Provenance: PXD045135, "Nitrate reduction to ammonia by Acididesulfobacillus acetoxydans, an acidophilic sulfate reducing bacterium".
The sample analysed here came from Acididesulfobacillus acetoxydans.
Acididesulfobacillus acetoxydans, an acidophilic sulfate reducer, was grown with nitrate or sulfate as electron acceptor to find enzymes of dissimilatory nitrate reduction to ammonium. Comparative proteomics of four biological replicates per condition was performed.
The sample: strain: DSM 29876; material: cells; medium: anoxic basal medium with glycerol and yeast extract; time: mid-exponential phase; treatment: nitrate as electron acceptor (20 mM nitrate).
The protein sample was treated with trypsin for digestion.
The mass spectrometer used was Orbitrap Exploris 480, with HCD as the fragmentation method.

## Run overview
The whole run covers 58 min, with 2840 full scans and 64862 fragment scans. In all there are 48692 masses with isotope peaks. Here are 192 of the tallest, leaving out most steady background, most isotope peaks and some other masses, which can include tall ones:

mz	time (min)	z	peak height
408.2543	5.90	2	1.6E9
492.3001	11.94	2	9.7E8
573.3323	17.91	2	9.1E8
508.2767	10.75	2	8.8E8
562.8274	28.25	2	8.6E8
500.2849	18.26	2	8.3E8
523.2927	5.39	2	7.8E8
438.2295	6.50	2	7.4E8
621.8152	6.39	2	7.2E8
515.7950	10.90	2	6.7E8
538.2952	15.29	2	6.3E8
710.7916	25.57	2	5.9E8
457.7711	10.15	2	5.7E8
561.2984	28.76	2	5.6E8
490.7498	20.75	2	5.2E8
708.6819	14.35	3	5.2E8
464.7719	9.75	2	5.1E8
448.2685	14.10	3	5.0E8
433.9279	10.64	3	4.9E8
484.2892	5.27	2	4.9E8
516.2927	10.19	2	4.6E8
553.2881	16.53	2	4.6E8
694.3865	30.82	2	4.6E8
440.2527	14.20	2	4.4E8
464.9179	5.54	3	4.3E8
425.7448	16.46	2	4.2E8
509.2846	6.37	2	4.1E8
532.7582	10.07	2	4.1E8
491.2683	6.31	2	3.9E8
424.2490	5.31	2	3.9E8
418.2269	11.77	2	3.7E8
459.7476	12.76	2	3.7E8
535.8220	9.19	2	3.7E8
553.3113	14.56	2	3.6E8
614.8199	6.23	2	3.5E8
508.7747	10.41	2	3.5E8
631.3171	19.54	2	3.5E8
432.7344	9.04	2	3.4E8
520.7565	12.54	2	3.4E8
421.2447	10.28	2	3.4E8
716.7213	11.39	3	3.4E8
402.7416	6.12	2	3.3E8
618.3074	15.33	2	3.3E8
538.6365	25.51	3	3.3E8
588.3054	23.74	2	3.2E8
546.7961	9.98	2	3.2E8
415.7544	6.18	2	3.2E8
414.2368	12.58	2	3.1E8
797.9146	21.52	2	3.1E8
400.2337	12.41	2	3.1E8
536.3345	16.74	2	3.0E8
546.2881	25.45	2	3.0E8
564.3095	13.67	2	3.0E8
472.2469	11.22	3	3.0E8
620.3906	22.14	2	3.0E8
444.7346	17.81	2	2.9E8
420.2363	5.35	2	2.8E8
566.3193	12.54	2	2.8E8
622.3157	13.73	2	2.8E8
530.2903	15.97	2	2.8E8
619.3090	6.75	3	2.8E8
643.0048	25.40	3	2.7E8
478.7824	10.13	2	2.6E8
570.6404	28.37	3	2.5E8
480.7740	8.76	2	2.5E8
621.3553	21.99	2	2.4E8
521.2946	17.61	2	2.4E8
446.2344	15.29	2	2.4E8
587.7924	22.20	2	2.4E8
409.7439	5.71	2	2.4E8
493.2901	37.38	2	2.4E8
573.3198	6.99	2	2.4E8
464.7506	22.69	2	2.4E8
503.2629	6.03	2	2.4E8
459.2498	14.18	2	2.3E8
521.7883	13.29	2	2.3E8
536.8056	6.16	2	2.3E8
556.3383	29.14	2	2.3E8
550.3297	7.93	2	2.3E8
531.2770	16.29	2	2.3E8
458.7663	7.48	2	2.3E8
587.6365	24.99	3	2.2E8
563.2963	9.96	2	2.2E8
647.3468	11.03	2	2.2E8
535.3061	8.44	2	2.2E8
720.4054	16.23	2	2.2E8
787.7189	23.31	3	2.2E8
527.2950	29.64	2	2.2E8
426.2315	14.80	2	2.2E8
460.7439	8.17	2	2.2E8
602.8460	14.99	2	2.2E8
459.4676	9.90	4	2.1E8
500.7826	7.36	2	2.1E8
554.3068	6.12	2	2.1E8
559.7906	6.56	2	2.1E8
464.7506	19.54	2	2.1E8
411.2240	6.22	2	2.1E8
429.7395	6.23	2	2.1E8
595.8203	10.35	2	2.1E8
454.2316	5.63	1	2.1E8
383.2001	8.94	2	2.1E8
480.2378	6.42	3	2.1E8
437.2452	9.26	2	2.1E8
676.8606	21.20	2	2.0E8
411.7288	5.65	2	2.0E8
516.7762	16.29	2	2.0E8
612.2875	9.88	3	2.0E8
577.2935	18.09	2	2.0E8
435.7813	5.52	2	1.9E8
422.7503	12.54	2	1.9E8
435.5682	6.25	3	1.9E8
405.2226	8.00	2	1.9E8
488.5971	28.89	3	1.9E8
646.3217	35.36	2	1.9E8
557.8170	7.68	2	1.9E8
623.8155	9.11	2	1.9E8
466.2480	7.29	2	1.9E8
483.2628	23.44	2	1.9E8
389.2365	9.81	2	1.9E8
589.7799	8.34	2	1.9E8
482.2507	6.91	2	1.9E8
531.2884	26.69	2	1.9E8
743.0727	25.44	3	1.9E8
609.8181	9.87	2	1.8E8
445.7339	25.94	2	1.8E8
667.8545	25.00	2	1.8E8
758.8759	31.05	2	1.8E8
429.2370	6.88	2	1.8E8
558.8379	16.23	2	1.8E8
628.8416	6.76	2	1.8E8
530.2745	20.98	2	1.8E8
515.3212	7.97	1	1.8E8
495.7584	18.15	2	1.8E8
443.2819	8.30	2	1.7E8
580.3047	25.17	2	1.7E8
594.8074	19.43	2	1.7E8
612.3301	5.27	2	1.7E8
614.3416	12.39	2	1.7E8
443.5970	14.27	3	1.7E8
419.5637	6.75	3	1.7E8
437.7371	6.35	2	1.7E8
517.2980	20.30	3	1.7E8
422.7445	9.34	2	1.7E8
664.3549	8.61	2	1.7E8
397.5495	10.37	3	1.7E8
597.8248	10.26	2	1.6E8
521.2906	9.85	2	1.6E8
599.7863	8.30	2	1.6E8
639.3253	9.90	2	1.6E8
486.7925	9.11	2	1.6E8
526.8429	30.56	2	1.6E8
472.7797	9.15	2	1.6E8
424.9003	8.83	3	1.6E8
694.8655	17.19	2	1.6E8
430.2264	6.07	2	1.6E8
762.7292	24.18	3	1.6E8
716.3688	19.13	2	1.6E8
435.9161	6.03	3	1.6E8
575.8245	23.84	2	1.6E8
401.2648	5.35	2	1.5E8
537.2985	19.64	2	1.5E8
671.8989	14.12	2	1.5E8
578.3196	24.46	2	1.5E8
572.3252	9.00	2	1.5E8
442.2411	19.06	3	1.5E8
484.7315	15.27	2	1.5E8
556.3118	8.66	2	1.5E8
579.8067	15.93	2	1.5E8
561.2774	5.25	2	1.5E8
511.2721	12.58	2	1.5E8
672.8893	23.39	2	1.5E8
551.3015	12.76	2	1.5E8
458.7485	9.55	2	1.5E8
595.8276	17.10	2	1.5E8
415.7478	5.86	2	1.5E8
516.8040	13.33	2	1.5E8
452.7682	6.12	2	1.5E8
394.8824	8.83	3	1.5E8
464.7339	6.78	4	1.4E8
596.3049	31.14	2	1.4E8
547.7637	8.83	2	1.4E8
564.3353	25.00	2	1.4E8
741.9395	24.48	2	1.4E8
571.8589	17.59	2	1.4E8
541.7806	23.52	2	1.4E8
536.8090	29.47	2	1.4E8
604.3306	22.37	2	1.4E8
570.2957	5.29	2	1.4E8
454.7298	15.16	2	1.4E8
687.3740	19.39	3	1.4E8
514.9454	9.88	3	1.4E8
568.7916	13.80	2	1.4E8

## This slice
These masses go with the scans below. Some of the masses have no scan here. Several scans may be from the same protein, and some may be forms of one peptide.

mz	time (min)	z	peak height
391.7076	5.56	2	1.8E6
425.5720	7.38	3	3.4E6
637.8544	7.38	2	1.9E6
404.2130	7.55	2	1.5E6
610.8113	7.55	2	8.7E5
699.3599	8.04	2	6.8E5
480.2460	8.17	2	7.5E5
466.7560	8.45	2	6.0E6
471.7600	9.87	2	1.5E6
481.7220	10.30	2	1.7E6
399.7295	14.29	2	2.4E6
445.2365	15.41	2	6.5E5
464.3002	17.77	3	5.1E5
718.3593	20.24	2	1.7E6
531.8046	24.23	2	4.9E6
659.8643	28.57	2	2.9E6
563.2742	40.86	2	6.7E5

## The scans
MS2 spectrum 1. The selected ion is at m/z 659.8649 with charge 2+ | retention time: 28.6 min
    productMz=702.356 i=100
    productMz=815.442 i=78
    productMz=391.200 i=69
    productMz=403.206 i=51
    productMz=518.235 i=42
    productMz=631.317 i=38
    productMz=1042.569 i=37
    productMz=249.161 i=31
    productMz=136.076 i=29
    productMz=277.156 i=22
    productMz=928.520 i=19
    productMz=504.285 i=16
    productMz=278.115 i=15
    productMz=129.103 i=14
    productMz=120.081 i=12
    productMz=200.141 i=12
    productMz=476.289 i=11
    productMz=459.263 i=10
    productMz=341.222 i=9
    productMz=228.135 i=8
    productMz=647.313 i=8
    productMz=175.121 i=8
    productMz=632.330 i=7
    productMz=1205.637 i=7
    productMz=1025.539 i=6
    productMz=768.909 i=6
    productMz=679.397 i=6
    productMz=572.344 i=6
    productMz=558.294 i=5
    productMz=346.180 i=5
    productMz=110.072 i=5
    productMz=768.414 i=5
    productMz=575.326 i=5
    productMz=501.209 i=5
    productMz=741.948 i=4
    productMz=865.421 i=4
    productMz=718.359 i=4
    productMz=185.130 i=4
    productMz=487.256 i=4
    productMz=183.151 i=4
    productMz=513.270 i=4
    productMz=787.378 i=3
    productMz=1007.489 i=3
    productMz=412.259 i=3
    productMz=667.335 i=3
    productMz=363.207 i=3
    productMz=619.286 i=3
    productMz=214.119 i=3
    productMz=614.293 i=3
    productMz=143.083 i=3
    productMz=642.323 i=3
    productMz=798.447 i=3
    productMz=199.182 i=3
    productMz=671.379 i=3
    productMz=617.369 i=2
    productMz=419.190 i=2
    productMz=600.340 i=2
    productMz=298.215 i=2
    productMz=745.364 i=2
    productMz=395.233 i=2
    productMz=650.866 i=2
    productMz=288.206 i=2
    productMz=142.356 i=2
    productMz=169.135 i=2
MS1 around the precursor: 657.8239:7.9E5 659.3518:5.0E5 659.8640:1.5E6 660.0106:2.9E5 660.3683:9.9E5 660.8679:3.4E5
Labelled peaks: none
Sequence: no reliable match

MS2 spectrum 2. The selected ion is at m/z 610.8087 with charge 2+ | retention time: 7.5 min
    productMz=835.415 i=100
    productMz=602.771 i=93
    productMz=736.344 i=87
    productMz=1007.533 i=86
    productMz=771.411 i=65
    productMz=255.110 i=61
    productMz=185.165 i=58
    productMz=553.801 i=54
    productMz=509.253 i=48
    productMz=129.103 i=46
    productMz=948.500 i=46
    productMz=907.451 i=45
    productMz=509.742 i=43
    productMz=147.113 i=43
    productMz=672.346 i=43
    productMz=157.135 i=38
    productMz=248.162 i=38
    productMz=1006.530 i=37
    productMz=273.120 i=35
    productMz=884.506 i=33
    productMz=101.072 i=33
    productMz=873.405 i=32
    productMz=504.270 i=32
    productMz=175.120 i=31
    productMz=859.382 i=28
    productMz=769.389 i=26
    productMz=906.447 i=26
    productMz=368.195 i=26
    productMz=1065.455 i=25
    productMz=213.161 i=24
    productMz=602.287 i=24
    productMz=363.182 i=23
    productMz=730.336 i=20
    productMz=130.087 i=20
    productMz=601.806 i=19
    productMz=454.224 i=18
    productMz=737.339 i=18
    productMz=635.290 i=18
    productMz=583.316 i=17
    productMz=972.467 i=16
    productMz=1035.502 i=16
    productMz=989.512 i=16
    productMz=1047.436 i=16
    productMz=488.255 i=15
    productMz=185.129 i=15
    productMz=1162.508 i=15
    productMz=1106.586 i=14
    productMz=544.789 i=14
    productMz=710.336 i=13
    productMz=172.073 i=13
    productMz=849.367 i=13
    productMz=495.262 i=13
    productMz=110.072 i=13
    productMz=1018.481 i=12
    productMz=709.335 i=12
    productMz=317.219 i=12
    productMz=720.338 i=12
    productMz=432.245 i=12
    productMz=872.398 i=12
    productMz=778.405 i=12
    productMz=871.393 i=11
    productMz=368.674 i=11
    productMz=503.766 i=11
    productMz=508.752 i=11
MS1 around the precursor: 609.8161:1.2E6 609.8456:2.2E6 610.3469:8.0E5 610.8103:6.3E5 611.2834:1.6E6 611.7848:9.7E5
Labelled peaks: 101.07 (imm(Q)), 172.07 (b2), 175.12 (y1), 255.11 (b3-H2O), 273.12 (b3), 368.20 (b4-H2O), 368.67 (y6²⁺), 488.26 (y4), 544.79 (y10-H2O²⁺), 601.81 (prec-H2O²⁺), 602.29 (prec-NH3²⁺), 635.29 (y5), 672.35 (y6-CH4SO), 736.34 (y6), 771.41 (y7-CH4SO), 835.42 (y7), 948.50 (y8)
Sequence: NGTIVTM[Oxidation]NAQR 0.99
Source protein: 5-methylthioadenosine/S-adenosylhomocysteine deaminase (DEACI_0277, A0A8S0Y4I4)

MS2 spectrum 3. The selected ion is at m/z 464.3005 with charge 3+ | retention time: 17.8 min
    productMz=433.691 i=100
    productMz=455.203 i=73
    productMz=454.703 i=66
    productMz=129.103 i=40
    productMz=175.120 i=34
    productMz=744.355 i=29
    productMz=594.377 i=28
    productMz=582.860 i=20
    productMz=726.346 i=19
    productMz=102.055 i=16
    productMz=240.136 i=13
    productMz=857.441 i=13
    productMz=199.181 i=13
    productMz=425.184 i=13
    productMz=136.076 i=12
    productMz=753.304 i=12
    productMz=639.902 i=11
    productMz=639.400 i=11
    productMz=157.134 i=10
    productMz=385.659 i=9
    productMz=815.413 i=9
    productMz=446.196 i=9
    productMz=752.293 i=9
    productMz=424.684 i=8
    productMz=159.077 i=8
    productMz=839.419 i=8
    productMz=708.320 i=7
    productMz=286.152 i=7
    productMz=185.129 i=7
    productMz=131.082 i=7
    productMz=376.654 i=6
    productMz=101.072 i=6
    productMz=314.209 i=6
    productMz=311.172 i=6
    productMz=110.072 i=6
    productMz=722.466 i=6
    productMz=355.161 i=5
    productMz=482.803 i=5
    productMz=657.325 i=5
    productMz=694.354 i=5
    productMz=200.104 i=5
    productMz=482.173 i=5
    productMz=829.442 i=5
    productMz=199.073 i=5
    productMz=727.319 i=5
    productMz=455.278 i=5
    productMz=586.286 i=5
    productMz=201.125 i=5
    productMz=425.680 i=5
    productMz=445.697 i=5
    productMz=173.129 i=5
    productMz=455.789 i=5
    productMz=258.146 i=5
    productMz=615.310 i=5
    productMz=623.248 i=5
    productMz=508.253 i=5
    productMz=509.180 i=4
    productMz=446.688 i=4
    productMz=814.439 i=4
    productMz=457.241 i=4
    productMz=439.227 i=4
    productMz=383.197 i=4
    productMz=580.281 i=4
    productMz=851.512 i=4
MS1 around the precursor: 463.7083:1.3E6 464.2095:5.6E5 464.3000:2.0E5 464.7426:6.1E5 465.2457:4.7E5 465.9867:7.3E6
Labelled peaks: 102.06 (imm(E)), 129.10 (y1-H2O), 199.18 (a2), 314.21 (b3), 482.80 (y8²⁺), 582.86 (y10²⁺), 594.38 (y5), 639.40 (y11²⁺), 639.90 (y11²⁺ isotope), 722.47 (y6), 851.51 (y7)
Sequence: ILSLLEKPPRPK 0.90
Source protein: Stage 0 sporulation protein A homolog (DEACI_2090, A0A8S0VX02)

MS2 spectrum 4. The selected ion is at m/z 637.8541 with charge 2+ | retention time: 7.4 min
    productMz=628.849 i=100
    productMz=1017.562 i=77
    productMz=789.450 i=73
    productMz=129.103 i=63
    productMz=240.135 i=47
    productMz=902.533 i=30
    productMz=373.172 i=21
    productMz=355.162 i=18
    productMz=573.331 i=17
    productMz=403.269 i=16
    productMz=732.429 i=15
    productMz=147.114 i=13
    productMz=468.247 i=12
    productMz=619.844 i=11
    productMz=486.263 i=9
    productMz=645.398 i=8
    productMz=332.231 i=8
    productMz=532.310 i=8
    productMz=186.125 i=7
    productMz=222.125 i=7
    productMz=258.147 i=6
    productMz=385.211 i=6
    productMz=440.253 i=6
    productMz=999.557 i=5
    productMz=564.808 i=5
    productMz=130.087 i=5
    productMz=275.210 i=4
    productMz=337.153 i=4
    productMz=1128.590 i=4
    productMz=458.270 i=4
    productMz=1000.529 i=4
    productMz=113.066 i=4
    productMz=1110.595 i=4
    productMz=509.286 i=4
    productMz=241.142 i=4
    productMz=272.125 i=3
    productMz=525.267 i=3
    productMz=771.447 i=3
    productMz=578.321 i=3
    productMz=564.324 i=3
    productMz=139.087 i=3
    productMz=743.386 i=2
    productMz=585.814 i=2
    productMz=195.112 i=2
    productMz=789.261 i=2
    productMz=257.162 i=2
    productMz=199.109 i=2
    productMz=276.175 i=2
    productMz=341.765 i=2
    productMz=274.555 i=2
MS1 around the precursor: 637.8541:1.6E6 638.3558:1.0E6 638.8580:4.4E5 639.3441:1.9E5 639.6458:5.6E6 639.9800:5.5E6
Labelled peaks: 129.10 (y1-H2O), 130.09 (y1-NH3), 147.11 (y1), 186.13 (internal GK), 240.14 (b2-H2O), 257.16 (internal AGK), 258.15 (b2), 275.21 (y2), 332.23 (y3), 355.16 (b3-H2O), 373.17 (b3), 403.27 (y4), 468.25 (b4-H2O), 486.26 (b4), 509.29 (y10²⁺), 525.27 (b5-H2O), 532.31 (y5), 564.32 (y11-H2O²⁺), 564.81 (b11²⁺), 573.33 (y11²⁺), 628.85 (prec-H2O²⁺), 645.40 (y6), 732.43 (y7), 743.39 (b7), 771.45 (y8-H2O), 789.45 (y8), 902.53 (y9), 999.56 (y10-H2O), 1000.53 (y10-NH3), 1017.56 (y10), 1110.60 (b11-H2O), 1128.59 (b11)
Sequence: EKDLGSLEAGKK 0.99
Source protein: 5-methylthioadenosine/S-adenosylhomocysteine deaminase (DEACI_0277, A0A8S0Y4I4)

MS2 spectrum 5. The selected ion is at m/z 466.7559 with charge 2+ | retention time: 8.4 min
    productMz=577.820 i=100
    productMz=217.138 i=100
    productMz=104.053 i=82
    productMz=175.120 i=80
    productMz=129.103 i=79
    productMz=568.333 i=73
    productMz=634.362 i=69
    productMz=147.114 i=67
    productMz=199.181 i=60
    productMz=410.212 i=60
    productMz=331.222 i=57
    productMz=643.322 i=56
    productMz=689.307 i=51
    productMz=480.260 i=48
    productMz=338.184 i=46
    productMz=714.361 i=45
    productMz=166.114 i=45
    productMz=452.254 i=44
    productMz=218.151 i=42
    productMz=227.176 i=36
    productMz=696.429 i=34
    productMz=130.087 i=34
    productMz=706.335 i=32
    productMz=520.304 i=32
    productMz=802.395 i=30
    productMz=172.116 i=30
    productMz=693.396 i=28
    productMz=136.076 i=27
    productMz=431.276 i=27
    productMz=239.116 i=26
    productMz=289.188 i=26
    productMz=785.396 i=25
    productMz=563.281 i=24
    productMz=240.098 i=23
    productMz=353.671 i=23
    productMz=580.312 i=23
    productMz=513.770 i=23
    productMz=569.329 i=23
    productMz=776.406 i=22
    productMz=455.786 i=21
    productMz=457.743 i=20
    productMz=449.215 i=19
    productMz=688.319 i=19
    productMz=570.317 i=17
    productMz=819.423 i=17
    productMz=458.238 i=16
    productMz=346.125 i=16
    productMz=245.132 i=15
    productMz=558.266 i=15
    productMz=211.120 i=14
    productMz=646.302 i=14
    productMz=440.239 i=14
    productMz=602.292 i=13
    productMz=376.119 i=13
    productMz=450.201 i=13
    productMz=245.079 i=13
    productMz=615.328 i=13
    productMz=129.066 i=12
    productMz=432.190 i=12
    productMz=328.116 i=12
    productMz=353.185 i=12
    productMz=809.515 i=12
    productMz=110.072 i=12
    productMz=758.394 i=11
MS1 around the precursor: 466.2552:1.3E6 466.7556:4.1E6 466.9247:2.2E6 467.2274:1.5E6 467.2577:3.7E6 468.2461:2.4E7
Labelled peaks: 104.05 (imm(M)), 175.12 (y1), 199.18 (a2), 227.18 (b2), 331.22 (y2), 353.67 (y5²⁺), 376.12 (internal MED), 410.21 (y6²⁺), 458.24 (prec-NH3²⁺), 558.27 (y4-NH3), 602.29 (b5), 688.32 (y5-H2O), 689.31 (y5-NH3), 706.34 (y5), 758.39 (b6), 802.40 (y6-NH3), 819.42 (y6)
Sequence: ILMEDRR 0.90
Source protein: 5-methylthioadenosine/S-adenosylhomocysteine deaminase (DEACI_0277, A0A8S0Y4I4)
Likely interfering peptide: MLDETLKHAGRK [z=3] - 147.11 (y1), 245.13 (b2), 431.28 (y4), 568.33 (y5), 696.43 (y6), 809.52 (y7)

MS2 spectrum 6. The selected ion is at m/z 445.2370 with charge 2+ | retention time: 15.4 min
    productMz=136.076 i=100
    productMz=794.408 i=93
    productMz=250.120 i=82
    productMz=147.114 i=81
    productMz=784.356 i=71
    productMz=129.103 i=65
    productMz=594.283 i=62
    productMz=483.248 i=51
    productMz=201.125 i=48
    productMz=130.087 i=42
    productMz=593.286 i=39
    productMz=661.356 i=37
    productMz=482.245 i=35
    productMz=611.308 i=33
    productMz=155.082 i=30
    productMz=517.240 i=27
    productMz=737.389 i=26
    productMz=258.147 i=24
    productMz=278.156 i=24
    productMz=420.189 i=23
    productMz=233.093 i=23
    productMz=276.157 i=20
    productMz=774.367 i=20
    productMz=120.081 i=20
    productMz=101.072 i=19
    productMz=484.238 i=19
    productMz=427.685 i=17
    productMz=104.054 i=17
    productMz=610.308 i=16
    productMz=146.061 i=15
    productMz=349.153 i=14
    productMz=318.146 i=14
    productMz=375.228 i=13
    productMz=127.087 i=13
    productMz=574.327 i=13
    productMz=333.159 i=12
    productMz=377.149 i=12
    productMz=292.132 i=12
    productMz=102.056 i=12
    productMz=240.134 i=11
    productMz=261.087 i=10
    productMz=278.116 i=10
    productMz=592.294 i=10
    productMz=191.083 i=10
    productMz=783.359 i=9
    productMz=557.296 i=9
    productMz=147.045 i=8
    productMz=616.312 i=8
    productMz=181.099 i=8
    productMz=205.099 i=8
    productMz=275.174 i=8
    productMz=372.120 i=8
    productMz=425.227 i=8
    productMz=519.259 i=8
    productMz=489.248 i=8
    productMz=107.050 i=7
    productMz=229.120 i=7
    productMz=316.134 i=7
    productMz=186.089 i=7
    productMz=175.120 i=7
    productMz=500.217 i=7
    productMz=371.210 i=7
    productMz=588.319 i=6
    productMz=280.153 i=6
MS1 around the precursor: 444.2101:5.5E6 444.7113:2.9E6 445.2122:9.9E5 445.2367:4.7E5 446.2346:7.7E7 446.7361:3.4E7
Labelled peaks: 102.06 (imm(E)), 129.10 (y1-H2O), 130.09 (y1-NH3), 147.11 (y1), 201.13 (a2), 229.12 (b2), 258.15 (a3), 275.17 (y3), 661.36 (y7)
Sequence: DLGSLEAGK 0.90
Source protein: 5-methylthioadenosine/S-adenosylhomocysteine deaminase (DEACI_0277, A0A8S0Y4I4)

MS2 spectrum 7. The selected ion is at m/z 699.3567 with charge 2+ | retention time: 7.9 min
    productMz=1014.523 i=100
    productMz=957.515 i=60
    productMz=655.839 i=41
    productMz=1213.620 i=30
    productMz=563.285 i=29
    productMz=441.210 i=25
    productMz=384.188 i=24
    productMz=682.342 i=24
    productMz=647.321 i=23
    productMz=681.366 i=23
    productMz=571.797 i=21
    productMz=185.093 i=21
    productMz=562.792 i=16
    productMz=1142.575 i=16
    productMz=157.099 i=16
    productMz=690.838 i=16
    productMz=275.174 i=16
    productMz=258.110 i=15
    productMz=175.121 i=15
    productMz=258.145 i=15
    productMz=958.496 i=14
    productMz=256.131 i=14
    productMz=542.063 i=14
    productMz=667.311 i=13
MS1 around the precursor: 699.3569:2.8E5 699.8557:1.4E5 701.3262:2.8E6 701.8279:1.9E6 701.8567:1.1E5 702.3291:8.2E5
Labelled peaks: 157.10 (a2), 175.12 (y1), 185.09 (b2), 256.13 (b3), 258.15 (internal EK), 384.19 (b4), 441.21 (b5), 562.79 (y10-H2O²⁺), 563.29 (y10-NH3²⁺), 571.80 (y10²⁺), 647.32 (y12-NH3²⁺), 655.84 (y12²⁺), 667.31 (b7), 690.84 (prec-NH3²⁺), 957.52 (y8), 1014.52 (y9), 1142.58 (y10), 1213.62 (y11)
Sequence: SPAQGPEAEKLDR 0.99
Source protein: Stage 0 sporulation protein A homolog (DEACI_2090, A0A8S0VX02)

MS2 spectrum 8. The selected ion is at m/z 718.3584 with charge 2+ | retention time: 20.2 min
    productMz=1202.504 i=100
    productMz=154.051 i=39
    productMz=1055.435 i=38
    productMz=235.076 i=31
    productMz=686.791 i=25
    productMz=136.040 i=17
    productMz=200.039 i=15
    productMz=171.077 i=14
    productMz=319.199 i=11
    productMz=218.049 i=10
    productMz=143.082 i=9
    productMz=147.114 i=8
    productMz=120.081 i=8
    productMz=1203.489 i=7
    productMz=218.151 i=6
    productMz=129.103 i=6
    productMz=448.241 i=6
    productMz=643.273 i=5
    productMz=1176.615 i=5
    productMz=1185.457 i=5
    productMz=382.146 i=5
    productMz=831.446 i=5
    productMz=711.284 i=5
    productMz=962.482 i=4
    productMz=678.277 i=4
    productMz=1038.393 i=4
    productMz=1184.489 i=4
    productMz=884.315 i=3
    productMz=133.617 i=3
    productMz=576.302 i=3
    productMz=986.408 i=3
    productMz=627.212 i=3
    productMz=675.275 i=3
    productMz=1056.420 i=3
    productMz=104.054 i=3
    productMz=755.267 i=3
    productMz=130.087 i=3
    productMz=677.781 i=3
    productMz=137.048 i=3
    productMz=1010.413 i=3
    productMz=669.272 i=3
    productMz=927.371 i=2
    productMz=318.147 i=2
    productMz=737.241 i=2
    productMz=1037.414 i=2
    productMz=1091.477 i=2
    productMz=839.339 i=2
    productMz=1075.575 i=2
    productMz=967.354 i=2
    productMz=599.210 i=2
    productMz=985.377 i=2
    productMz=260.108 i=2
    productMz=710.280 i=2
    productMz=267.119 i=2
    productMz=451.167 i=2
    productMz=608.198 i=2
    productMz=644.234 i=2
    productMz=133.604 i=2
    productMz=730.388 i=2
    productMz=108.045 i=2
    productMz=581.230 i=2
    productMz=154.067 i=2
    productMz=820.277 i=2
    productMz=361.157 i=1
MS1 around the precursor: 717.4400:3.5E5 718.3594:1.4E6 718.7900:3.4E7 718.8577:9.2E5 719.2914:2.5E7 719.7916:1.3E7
Labelled peaks: 104.05 (imm(M)), 260.11 (b2), 361.16 (b3), 730.39 (y7), 831.45 (y8), 962.48 (y9), 1075.58 (y10), 1176.62 (y11)
Sequence: MQTLMTGNEAIAR 0.90
Source protein: Indolepyruvate oxidoreductase subunit IorA (DEACI_1777, A0A8S0WN83)

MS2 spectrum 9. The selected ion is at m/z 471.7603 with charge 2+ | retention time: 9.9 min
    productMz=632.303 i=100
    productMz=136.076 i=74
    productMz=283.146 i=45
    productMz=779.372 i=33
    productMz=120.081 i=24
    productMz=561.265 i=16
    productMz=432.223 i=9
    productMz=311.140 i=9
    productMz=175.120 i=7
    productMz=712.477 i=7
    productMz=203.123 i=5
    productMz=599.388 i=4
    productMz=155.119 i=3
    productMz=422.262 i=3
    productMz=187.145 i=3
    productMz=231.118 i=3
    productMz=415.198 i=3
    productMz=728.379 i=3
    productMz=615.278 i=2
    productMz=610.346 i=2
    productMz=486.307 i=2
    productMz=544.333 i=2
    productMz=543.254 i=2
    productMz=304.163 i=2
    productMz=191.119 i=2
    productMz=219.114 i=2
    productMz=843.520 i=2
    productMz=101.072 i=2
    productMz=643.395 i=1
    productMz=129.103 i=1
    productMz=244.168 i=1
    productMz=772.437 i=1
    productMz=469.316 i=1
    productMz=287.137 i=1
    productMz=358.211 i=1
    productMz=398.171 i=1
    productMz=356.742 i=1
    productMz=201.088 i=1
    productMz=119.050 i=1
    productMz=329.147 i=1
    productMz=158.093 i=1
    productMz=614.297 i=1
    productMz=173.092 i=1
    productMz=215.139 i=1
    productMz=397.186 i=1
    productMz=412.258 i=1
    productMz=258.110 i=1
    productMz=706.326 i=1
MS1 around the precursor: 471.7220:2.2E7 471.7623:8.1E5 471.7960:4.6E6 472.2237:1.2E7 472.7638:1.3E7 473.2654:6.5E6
Labelled peaks: 101.07 (imm(Q)), 129.10 (y1-H2O), 187.15 (a2), 215.14 (b2), 244.17 (y2), 412.26 (y4), 728.38 (y7), 779.37 (b8-NH3)
Sequence: TLMGQPAPK 0.90
Source protein: Indolepyruvate oxidoreductase subunit IorA (DEACI_1777, A0A8S0WN83)

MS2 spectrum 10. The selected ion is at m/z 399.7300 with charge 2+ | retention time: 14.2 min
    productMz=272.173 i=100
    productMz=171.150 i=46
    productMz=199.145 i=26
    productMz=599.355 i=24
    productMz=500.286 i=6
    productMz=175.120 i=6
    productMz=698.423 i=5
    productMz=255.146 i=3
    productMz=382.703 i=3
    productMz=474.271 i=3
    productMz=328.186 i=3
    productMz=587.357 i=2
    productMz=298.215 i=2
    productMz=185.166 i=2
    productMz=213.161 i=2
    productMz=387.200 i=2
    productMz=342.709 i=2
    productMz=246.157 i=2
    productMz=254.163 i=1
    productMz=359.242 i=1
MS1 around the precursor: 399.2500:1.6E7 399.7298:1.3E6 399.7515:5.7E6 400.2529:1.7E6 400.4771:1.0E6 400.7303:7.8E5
Labelled peaks: 175.12 (y1), 246.16 (y2), 342.71 (y6²⁺), 359.24 (y3), 474.27 (y4), 587.36 (y5)
Sequence: NPIDLAR 0.90
Source protein: SAM-dependent methyltransferase (DEACI_0241, A0A8S0W9W5)
Likely interfering peptide: VVVLDPR [z=2] - 199.15 (b2), 272.17 (y2), 298.22 (b3), 387.20 (y3), 500.29 (y4), 599.36 (y5), 698.42 (y6)

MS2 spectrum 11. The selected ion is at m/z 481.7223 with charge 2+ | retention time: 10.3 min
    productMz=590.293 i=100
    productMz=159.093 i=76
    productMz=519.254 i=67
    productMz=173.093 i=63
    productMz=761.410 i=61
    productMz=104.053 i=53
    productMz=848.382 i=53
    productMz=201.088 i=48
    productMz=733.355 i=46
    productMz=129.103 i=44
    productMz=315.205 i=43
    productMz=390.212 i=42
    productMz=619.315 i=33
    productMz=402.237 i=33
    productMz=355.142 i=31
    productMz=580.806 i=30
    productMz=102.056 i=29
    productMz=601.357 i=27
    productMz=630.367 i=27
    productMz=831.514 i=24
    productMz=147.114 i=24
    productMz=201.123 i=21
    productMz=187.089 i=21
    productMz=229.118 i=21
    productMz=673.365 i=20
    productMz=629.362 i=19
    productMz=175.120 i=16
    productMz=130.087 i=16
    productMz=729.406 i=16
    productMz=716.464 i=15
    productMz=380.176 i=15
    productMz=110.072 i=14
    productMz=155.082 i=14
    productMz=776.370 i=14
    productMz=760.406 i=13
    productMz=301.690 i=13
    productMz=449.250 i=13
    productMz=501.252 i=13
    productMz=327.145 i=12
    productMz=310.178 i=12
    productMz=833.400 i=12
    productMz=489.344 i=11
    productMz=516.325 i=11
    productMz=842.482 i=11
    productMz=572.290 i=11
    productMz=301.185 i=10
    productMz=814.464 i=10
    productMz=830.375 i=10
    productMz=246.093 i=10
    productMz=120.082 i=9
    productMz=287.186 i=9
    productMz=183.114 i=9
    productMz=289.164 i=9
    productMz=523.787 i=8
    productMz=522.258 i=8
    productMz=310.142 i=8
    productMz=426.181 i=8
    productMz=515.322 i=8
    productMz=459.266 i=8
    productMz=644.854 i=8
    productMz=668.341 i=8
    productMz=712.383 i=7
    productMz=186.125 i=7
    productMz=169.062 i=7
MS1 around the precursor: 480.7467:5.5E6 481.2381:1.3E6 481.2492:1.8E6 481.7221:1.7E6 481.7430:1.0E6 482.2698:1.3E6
Labelled peaks: 102.06 (a1), 159.09 (imm(W)), 169.06 (b2-H2O), 175.12 (y1), 289.16 (y2), 355.14 (b3-H2O), 380.18 (y6-NH3²⁺), 390.21 (y3), 426.18 (b4-H2O), 519.25 (y4), 572.29 (y5-H2O), 590.29 (y5), 776.37 (y6), 833.40 (y7)
Sequence: EGWAETNR 0.99
Source protein: SAM-dependent methyltransferase (DEACI_0241, A0A8S0W9W5)
Likely interfering peptide: AEMNISPAK [z=2] - 147.11 (y1), 201.09 (b2), 315.21 (y3), 402.24 (y4), 515.32 (y5), 629.36 (y6), 760.41 (y7)

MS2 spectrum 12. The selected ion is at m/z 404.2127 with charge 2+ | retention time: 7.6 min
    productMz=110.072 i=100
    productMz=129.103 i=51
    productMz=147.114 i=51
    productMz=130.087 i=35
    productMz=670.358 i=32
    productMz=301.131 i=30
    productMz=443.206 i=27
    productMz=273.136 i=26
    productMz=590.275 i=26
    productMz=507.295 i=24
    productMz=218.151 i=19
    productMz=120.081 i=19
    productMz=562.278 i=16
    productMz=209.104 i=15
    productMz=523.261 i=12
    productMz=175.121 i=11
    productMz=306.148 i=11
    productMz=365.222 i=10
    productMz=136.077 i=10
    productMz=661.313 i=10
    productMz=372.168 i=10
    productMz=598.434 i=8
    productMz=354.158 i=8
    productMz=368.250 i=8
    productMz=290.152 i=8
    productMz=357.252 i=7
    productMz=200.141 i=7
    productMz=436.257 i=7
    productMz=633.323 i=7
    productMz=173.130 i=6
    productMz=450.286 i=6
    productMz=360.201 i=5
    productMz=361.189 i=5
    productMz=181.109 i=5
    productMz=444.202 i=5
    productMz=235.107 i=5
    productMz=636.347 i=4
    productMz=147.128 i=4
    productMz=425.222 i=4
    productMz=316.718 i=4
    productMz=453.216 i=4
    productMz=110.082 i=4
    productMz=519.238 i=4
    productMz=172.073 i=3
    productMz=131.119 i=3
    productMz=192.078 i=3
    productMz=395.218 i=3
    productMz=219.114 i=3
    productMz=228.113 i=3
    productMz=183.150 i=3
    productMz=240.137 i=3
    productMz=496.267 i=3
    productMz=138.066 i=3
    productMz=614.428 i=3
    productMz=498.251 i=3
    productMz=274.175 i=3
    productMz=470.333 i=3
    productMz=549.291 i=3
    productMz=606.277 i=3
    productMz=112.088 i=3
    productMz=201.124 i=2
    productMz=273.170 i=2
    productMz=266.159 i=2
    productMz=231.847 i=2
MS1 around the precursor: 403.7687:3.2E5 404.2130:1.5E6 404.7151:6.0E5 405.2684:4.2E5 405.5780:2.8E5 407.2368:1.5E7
Labelled peaks: 110.07 (imm(H)), 120.08 (imm(F)), 129.10 (y1-H2O), 130.09 (y1-NH3), 136.08 (imm(Y)), 147.11 (y1), 200.14 (y2-H2O), 201.12 (y2-NH3), 218.15 (y2), 219.11 (internal AF), 235.11 (internal YA), 273.14 (a2), 290.15 (internal AAF), 301.13 (b2), 306.15 (internal YAA), 354.16 (b3-H2O), 361.19 (internal AAFA), 365.22 (y3), 372.17 (b3), 436.26 (y4), 443.21 (b4), 453.22 (internal YAAF), 507.30 (y5), 562.28 (a5), 590.28 (b5), 661.31 (b6), 670.36 (y6)
Sequence: HYAAFAK 0.99
Source protein: Indolepyruvate oxidoreductase subunit IorA (DEACI_1777, A0A8S0WN83)

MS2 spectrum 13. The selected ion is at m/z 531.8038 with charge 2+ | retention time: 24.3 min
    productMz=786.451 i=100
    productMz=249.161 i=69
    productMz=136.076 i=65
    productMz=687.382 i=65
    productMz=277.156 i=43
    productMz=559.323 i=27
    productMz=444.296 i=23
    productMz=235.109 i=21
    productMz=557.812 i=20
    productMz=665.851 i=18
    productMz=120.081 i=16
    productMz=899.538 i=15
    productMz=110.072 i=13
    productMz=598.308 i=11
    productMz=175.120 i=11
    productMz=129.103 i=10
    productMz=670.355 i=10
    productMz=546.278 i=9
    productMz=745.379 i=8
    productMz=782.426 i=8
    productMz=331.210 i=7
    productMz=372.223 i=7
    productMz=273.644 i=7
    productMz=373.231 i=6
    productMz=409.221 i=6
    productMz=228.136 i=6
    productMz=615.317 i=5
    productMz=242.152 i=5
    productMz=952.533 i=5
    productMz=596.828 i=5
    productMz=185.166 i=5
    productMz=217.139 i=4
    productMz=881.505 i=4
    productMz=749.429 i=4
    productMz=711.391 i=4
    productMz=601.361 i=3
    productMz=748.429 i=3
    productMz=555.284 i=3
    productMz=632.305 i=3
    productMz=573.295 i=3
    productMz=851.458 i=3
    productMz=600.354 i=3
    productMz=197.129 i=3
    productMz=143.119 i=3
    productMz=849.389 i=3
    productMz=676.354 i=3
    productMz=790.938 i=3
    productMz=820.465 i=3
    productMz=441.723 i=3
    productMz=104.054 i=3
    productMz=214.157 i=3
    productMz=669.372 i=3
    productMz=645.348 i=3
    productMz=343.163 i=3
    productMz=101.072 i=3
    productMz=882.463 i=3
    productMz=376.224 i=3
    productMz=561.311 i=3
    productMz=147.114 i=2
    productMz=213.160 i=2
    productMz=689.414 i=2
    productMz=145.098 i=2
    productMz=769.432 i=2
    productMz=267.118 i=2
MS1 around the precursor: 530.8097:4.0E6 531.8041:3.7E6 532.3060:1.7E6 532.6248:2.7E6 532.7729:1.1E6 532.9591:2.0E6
Labelled peaks: 101.07 (imm(Q)), 136.08 (imm(Y)), 175.12 (y1), 185.17 (internal LV-CO), 213.16 (internal LV), 228.14 (internal VQ), 249.16 (a2), 277.16 (b2), 331.21 (y3), 343.16 (internal VQD), 376.22 (b3), 444.30 (y4), 559.32 (y5), 669.37 (y6-H2O), 670.36 (y6-NH3), 687.38 (y6), 786.45 (y7), 899.54 (y8)
Sequence: YLVQDLGVR 0.99
Source protein: Antifreeze-like/N-acetylneuraminic acid synthase C-terminal (DEACI_2064, A0A8S0WRA5)
Likely interfering peptide: ATGVDSLAVAIGTAHGR [z=3] - 598.31 (y6), 711.39 (y7), 782.43 (y8), 881.51 (y9), 952.53 (y10)

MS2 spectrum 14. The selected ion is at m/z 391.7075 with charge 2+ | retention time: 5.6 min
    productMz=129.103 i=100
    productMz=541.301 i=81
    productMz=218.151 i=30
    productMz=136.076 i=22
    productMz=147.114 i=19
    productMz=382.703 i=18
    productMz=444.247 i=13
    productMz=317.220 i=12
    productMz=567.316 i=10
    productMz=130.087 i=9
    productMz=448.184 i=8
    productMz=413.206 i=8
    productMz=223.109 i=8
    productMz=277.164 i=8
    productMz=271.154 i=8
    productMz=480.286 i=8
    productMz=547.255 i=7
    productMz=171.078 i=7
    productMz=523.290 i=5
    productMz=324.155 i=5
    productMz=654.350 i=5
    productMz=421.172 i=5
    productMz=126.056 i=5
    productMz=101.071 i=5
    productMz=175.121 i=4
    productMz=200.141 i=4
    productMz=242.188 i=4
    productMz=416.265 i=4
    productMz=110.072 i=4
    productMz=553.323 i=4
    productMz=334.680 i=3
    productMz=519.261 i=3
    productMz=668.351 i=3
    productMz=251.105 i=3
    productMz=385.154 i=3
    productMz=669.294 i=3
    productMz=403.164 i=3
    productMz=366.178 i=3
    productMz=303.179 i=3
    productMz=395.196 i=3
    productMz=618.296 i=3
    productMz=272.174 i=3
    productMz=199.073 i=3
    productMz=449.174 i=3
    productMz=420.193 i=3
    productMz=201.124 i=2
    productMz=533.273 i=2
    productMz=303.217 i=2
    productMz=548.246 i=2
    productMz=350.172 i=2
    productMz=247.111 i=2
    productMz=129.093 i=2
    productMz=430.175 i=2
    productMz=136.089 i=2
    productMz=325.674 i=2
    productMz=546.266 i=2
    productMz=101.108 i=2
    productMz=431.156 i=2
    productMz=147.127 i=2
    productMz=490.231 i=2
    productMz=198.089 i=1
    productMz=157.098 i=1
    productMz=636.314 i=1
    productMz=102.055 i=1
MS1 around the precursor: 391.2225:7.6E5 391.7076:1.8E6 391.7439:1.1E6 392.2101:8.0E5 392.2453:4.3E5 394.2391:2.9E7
Labelled peaks: 101.07 (a1), 101.11 (imm(K)), 129.10 (y1-H2O), 130.09 (y1-NH3), 136.08 (imm(Y)), 147.11 (y1), 198.09 (b2-H2O), 199.07 (b2-NH3), 200.14 (y2-H2O), 201.12 (y2-NH3), 218.15 (y2), 317.22 (y3), 350.17 (internal SYV), 382.70 (prec-H2O²⁺), 448.18 (b4-H2O), 449.17 (b4-NH3), 480.29 (y4), 547.26 (b5-H2O), 567.32 (y5), 618.30 (b6-H2O), 654.35 (y6)
Sequence: QSSYVAK 0.99
Source protein: D-glucuronyl C5-epimerase domain protein (DEACI_0252, A0A8S0XAA2)

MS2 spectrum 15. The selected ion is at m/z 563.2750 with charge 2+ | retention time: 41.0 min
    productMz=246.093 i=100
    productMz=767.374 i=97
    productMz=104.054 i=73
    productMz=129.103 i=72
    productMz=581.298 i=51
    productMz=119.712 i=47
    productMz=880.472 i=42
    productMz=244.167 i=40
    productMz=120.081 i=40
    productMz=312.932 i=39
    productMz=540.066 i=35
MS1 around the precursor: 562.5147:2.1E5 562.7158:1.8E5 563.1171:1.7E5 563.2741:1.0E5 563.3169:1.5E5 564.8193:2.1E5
Labelled peaks: 104.05 (imm(M)), 120.08 (imm(F)), 246.09 (b2), 581.30 (y4), 767.37 (y5)
Sequence: MNIWQMFR 0.90
Source protein: D-glucuronyl C5-epimerase domain protein (DEACI_0252, A0A8S0XAA2)

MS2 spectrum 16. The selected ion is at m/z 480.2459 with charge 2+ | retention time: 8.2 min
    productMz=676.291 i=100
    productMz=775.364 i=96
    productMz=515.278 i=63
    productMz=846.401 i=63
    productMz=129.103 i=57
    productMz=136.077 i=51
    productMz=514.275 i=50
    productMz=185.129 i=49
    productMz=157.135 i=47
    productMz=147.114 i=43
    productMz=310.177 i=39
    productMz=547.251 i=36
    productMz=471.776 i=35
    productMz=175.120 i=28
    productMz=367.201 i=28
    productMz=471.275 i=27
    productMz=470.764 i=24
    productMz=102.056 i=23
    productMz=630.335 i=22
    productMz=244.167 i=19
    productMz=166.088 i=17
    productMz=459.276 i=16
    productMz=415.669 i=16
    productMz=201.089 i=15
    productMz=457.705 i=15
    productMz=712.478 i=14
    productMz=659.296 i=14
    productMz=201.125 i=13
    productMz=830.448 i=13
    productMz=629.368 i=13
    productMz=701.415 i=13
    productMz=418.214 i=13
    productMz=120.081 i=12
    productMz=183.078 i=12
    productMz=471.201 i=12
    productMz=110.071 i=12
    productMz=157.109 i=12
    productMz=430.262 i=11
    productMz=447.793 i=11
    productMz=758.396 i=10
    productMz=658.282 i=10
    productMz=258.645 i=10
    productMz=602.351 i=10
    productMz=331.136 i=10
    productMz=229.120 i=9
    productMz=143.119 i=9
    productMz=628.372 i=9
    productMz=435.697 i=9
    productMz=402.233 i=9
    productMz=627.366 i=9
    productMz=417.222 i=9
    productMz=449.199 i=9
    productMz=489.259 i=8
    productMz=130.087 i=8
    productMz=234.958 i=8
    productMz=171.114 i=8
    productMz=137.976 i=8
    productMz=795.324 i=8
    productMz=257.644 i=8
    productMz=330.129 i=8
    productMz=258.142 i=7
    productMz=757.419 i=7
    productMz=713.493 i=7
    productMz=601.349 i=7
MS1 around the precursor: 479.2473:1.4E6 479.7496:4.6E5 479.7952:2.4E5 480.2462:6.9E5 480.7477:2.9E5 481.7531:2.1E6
Labelled peaks: 102.06 (imm(E)), 157.11 (y1-H2O), 157.14 (a2), 175.12 (y1), 185.13 (b2), 547.25 (y4), 658.28 (y5-H2O), 676.29 (y5), 775.36 (y6), 846.40 (y7)
Sequence: LAVEENER 0.99
Source protein: Stage 0 sporulation protein A homolog (DEACI_2090, A0A8S0VX02)
Likely interfering peptide: EAELPAGNR [z=2] - 201.09 (b2), 330.13 (b3), 417.22 (y4), 514.28 (y5), 627.37 (y6)

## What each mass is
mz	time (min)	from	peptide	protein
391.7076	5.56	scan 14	QSSYVAK	D-glucuronyl C5-epimerase domain protein (A0A8S0XAA2)
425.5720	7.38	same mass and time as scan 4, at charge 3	EKDLGSLEAGKK	5-methylthioadenosine/S-adenosylhomocysteine deaminase (A0A8S0Y4I4)
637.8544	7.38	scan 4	EKDLGSLEAGKK	5-methylthioadenosine/S-adenosylhomocysteine deaminase (A0A8S0Y4I4)
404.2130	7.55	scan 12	HYAAFAK	Indolepyruvate oxidoreductase subunit IorA (A0A8S0WN83)
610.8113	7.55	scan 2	NGTIVTM[Oxidation]NAQR	5-methylthioadenosine/S-adenosylhomocysteine deaminase (A0A8S0Y4I4)
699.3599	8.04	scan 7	SPAQGPEAEKLDR	Stage 0 sporulation protein A homolog (A0A8S0VX02)
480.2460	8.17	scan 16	LAVEENER	Stage 0 sporulation protein A homolog (A0A8S0VX02)
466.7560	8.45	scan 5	ILMEDRR	5-methylthioadenosine/S-adenosylhomocysteine deaminase (A0A8S0Y4I4)
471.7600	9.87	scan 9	TLMGQPAPK	Indolepyruvate oxidoreductase subunit IorA (A0A8S0WN83)
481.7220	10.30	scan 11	EGWAETNR	SAM-dependent methyltransferase (A0A8S0W9W5)
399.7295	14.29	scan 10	NPIDLAR	SAM-dependent methyltransferase (A0A8S0W9W5)
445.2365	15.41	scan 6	DLGSLEAGK	5-methylthioadenosine/S-adenosylhomocysteine deaminase (A0A8S0Y4I4)
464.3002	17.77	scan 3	ILSLLEKPPRPK	Stage 0 sporulation protein A homolog (A0A8S0VX02)
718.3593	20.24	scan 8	MQTLMTGNEAIAR	Indolepyruvate oxidoreductase subunit IorA (A0A8S0WN83)
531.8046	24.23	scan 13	YLVQDLGVR	Antifreeze-like/N-acetylneuraminic acid synthase C-terminal (A0A8S0WRA5)
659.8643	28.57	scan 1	not assigned	-
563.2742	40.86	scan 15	MNIWQMFR	D-glucuronyl C5-epimerase domain protein (A0A8S0XAA2)

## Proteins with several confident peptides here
- Scans 2, 4, 5 and 6: 4 peptides of 5-methylthioadenosine/S-adenosylhomocysteine deaminase (DEACI_0277, A0A8S0Y4I4). These scans cover residues 7-17, 356-367 and 410-416 of its 443 residues.
- Scans 3, 7 and 16: 3 peptides of Stage 0 sporulation protein A homolog (DEACI_2090, A0A8S0VX02). These scans cover residues 127-159 of its 255 residues.
- Scans 8, 9 and 12: 3 peptides of Indolepyruvate oxidoreductase subunit IorA (DEACI_1777, A0A8S0WN83). These scans cover residues 1-13, 118-124 and 452-460 of its 575 residues.
- Scans 10 and 11: 2 peptides of SAM-dependent methyltransferase (DEACI_0241, A0A8S0W9W5). These scans cover residues 82-88 and 170-177 of its 266 residues.
- Scans 14 and 15: 2 peptides of D-glucuronyl C5-epimerase domain protein (DEACI_0252, A0A8S0XAA2). These scans cover residues 1-8 and 319-325 of its 336 residues.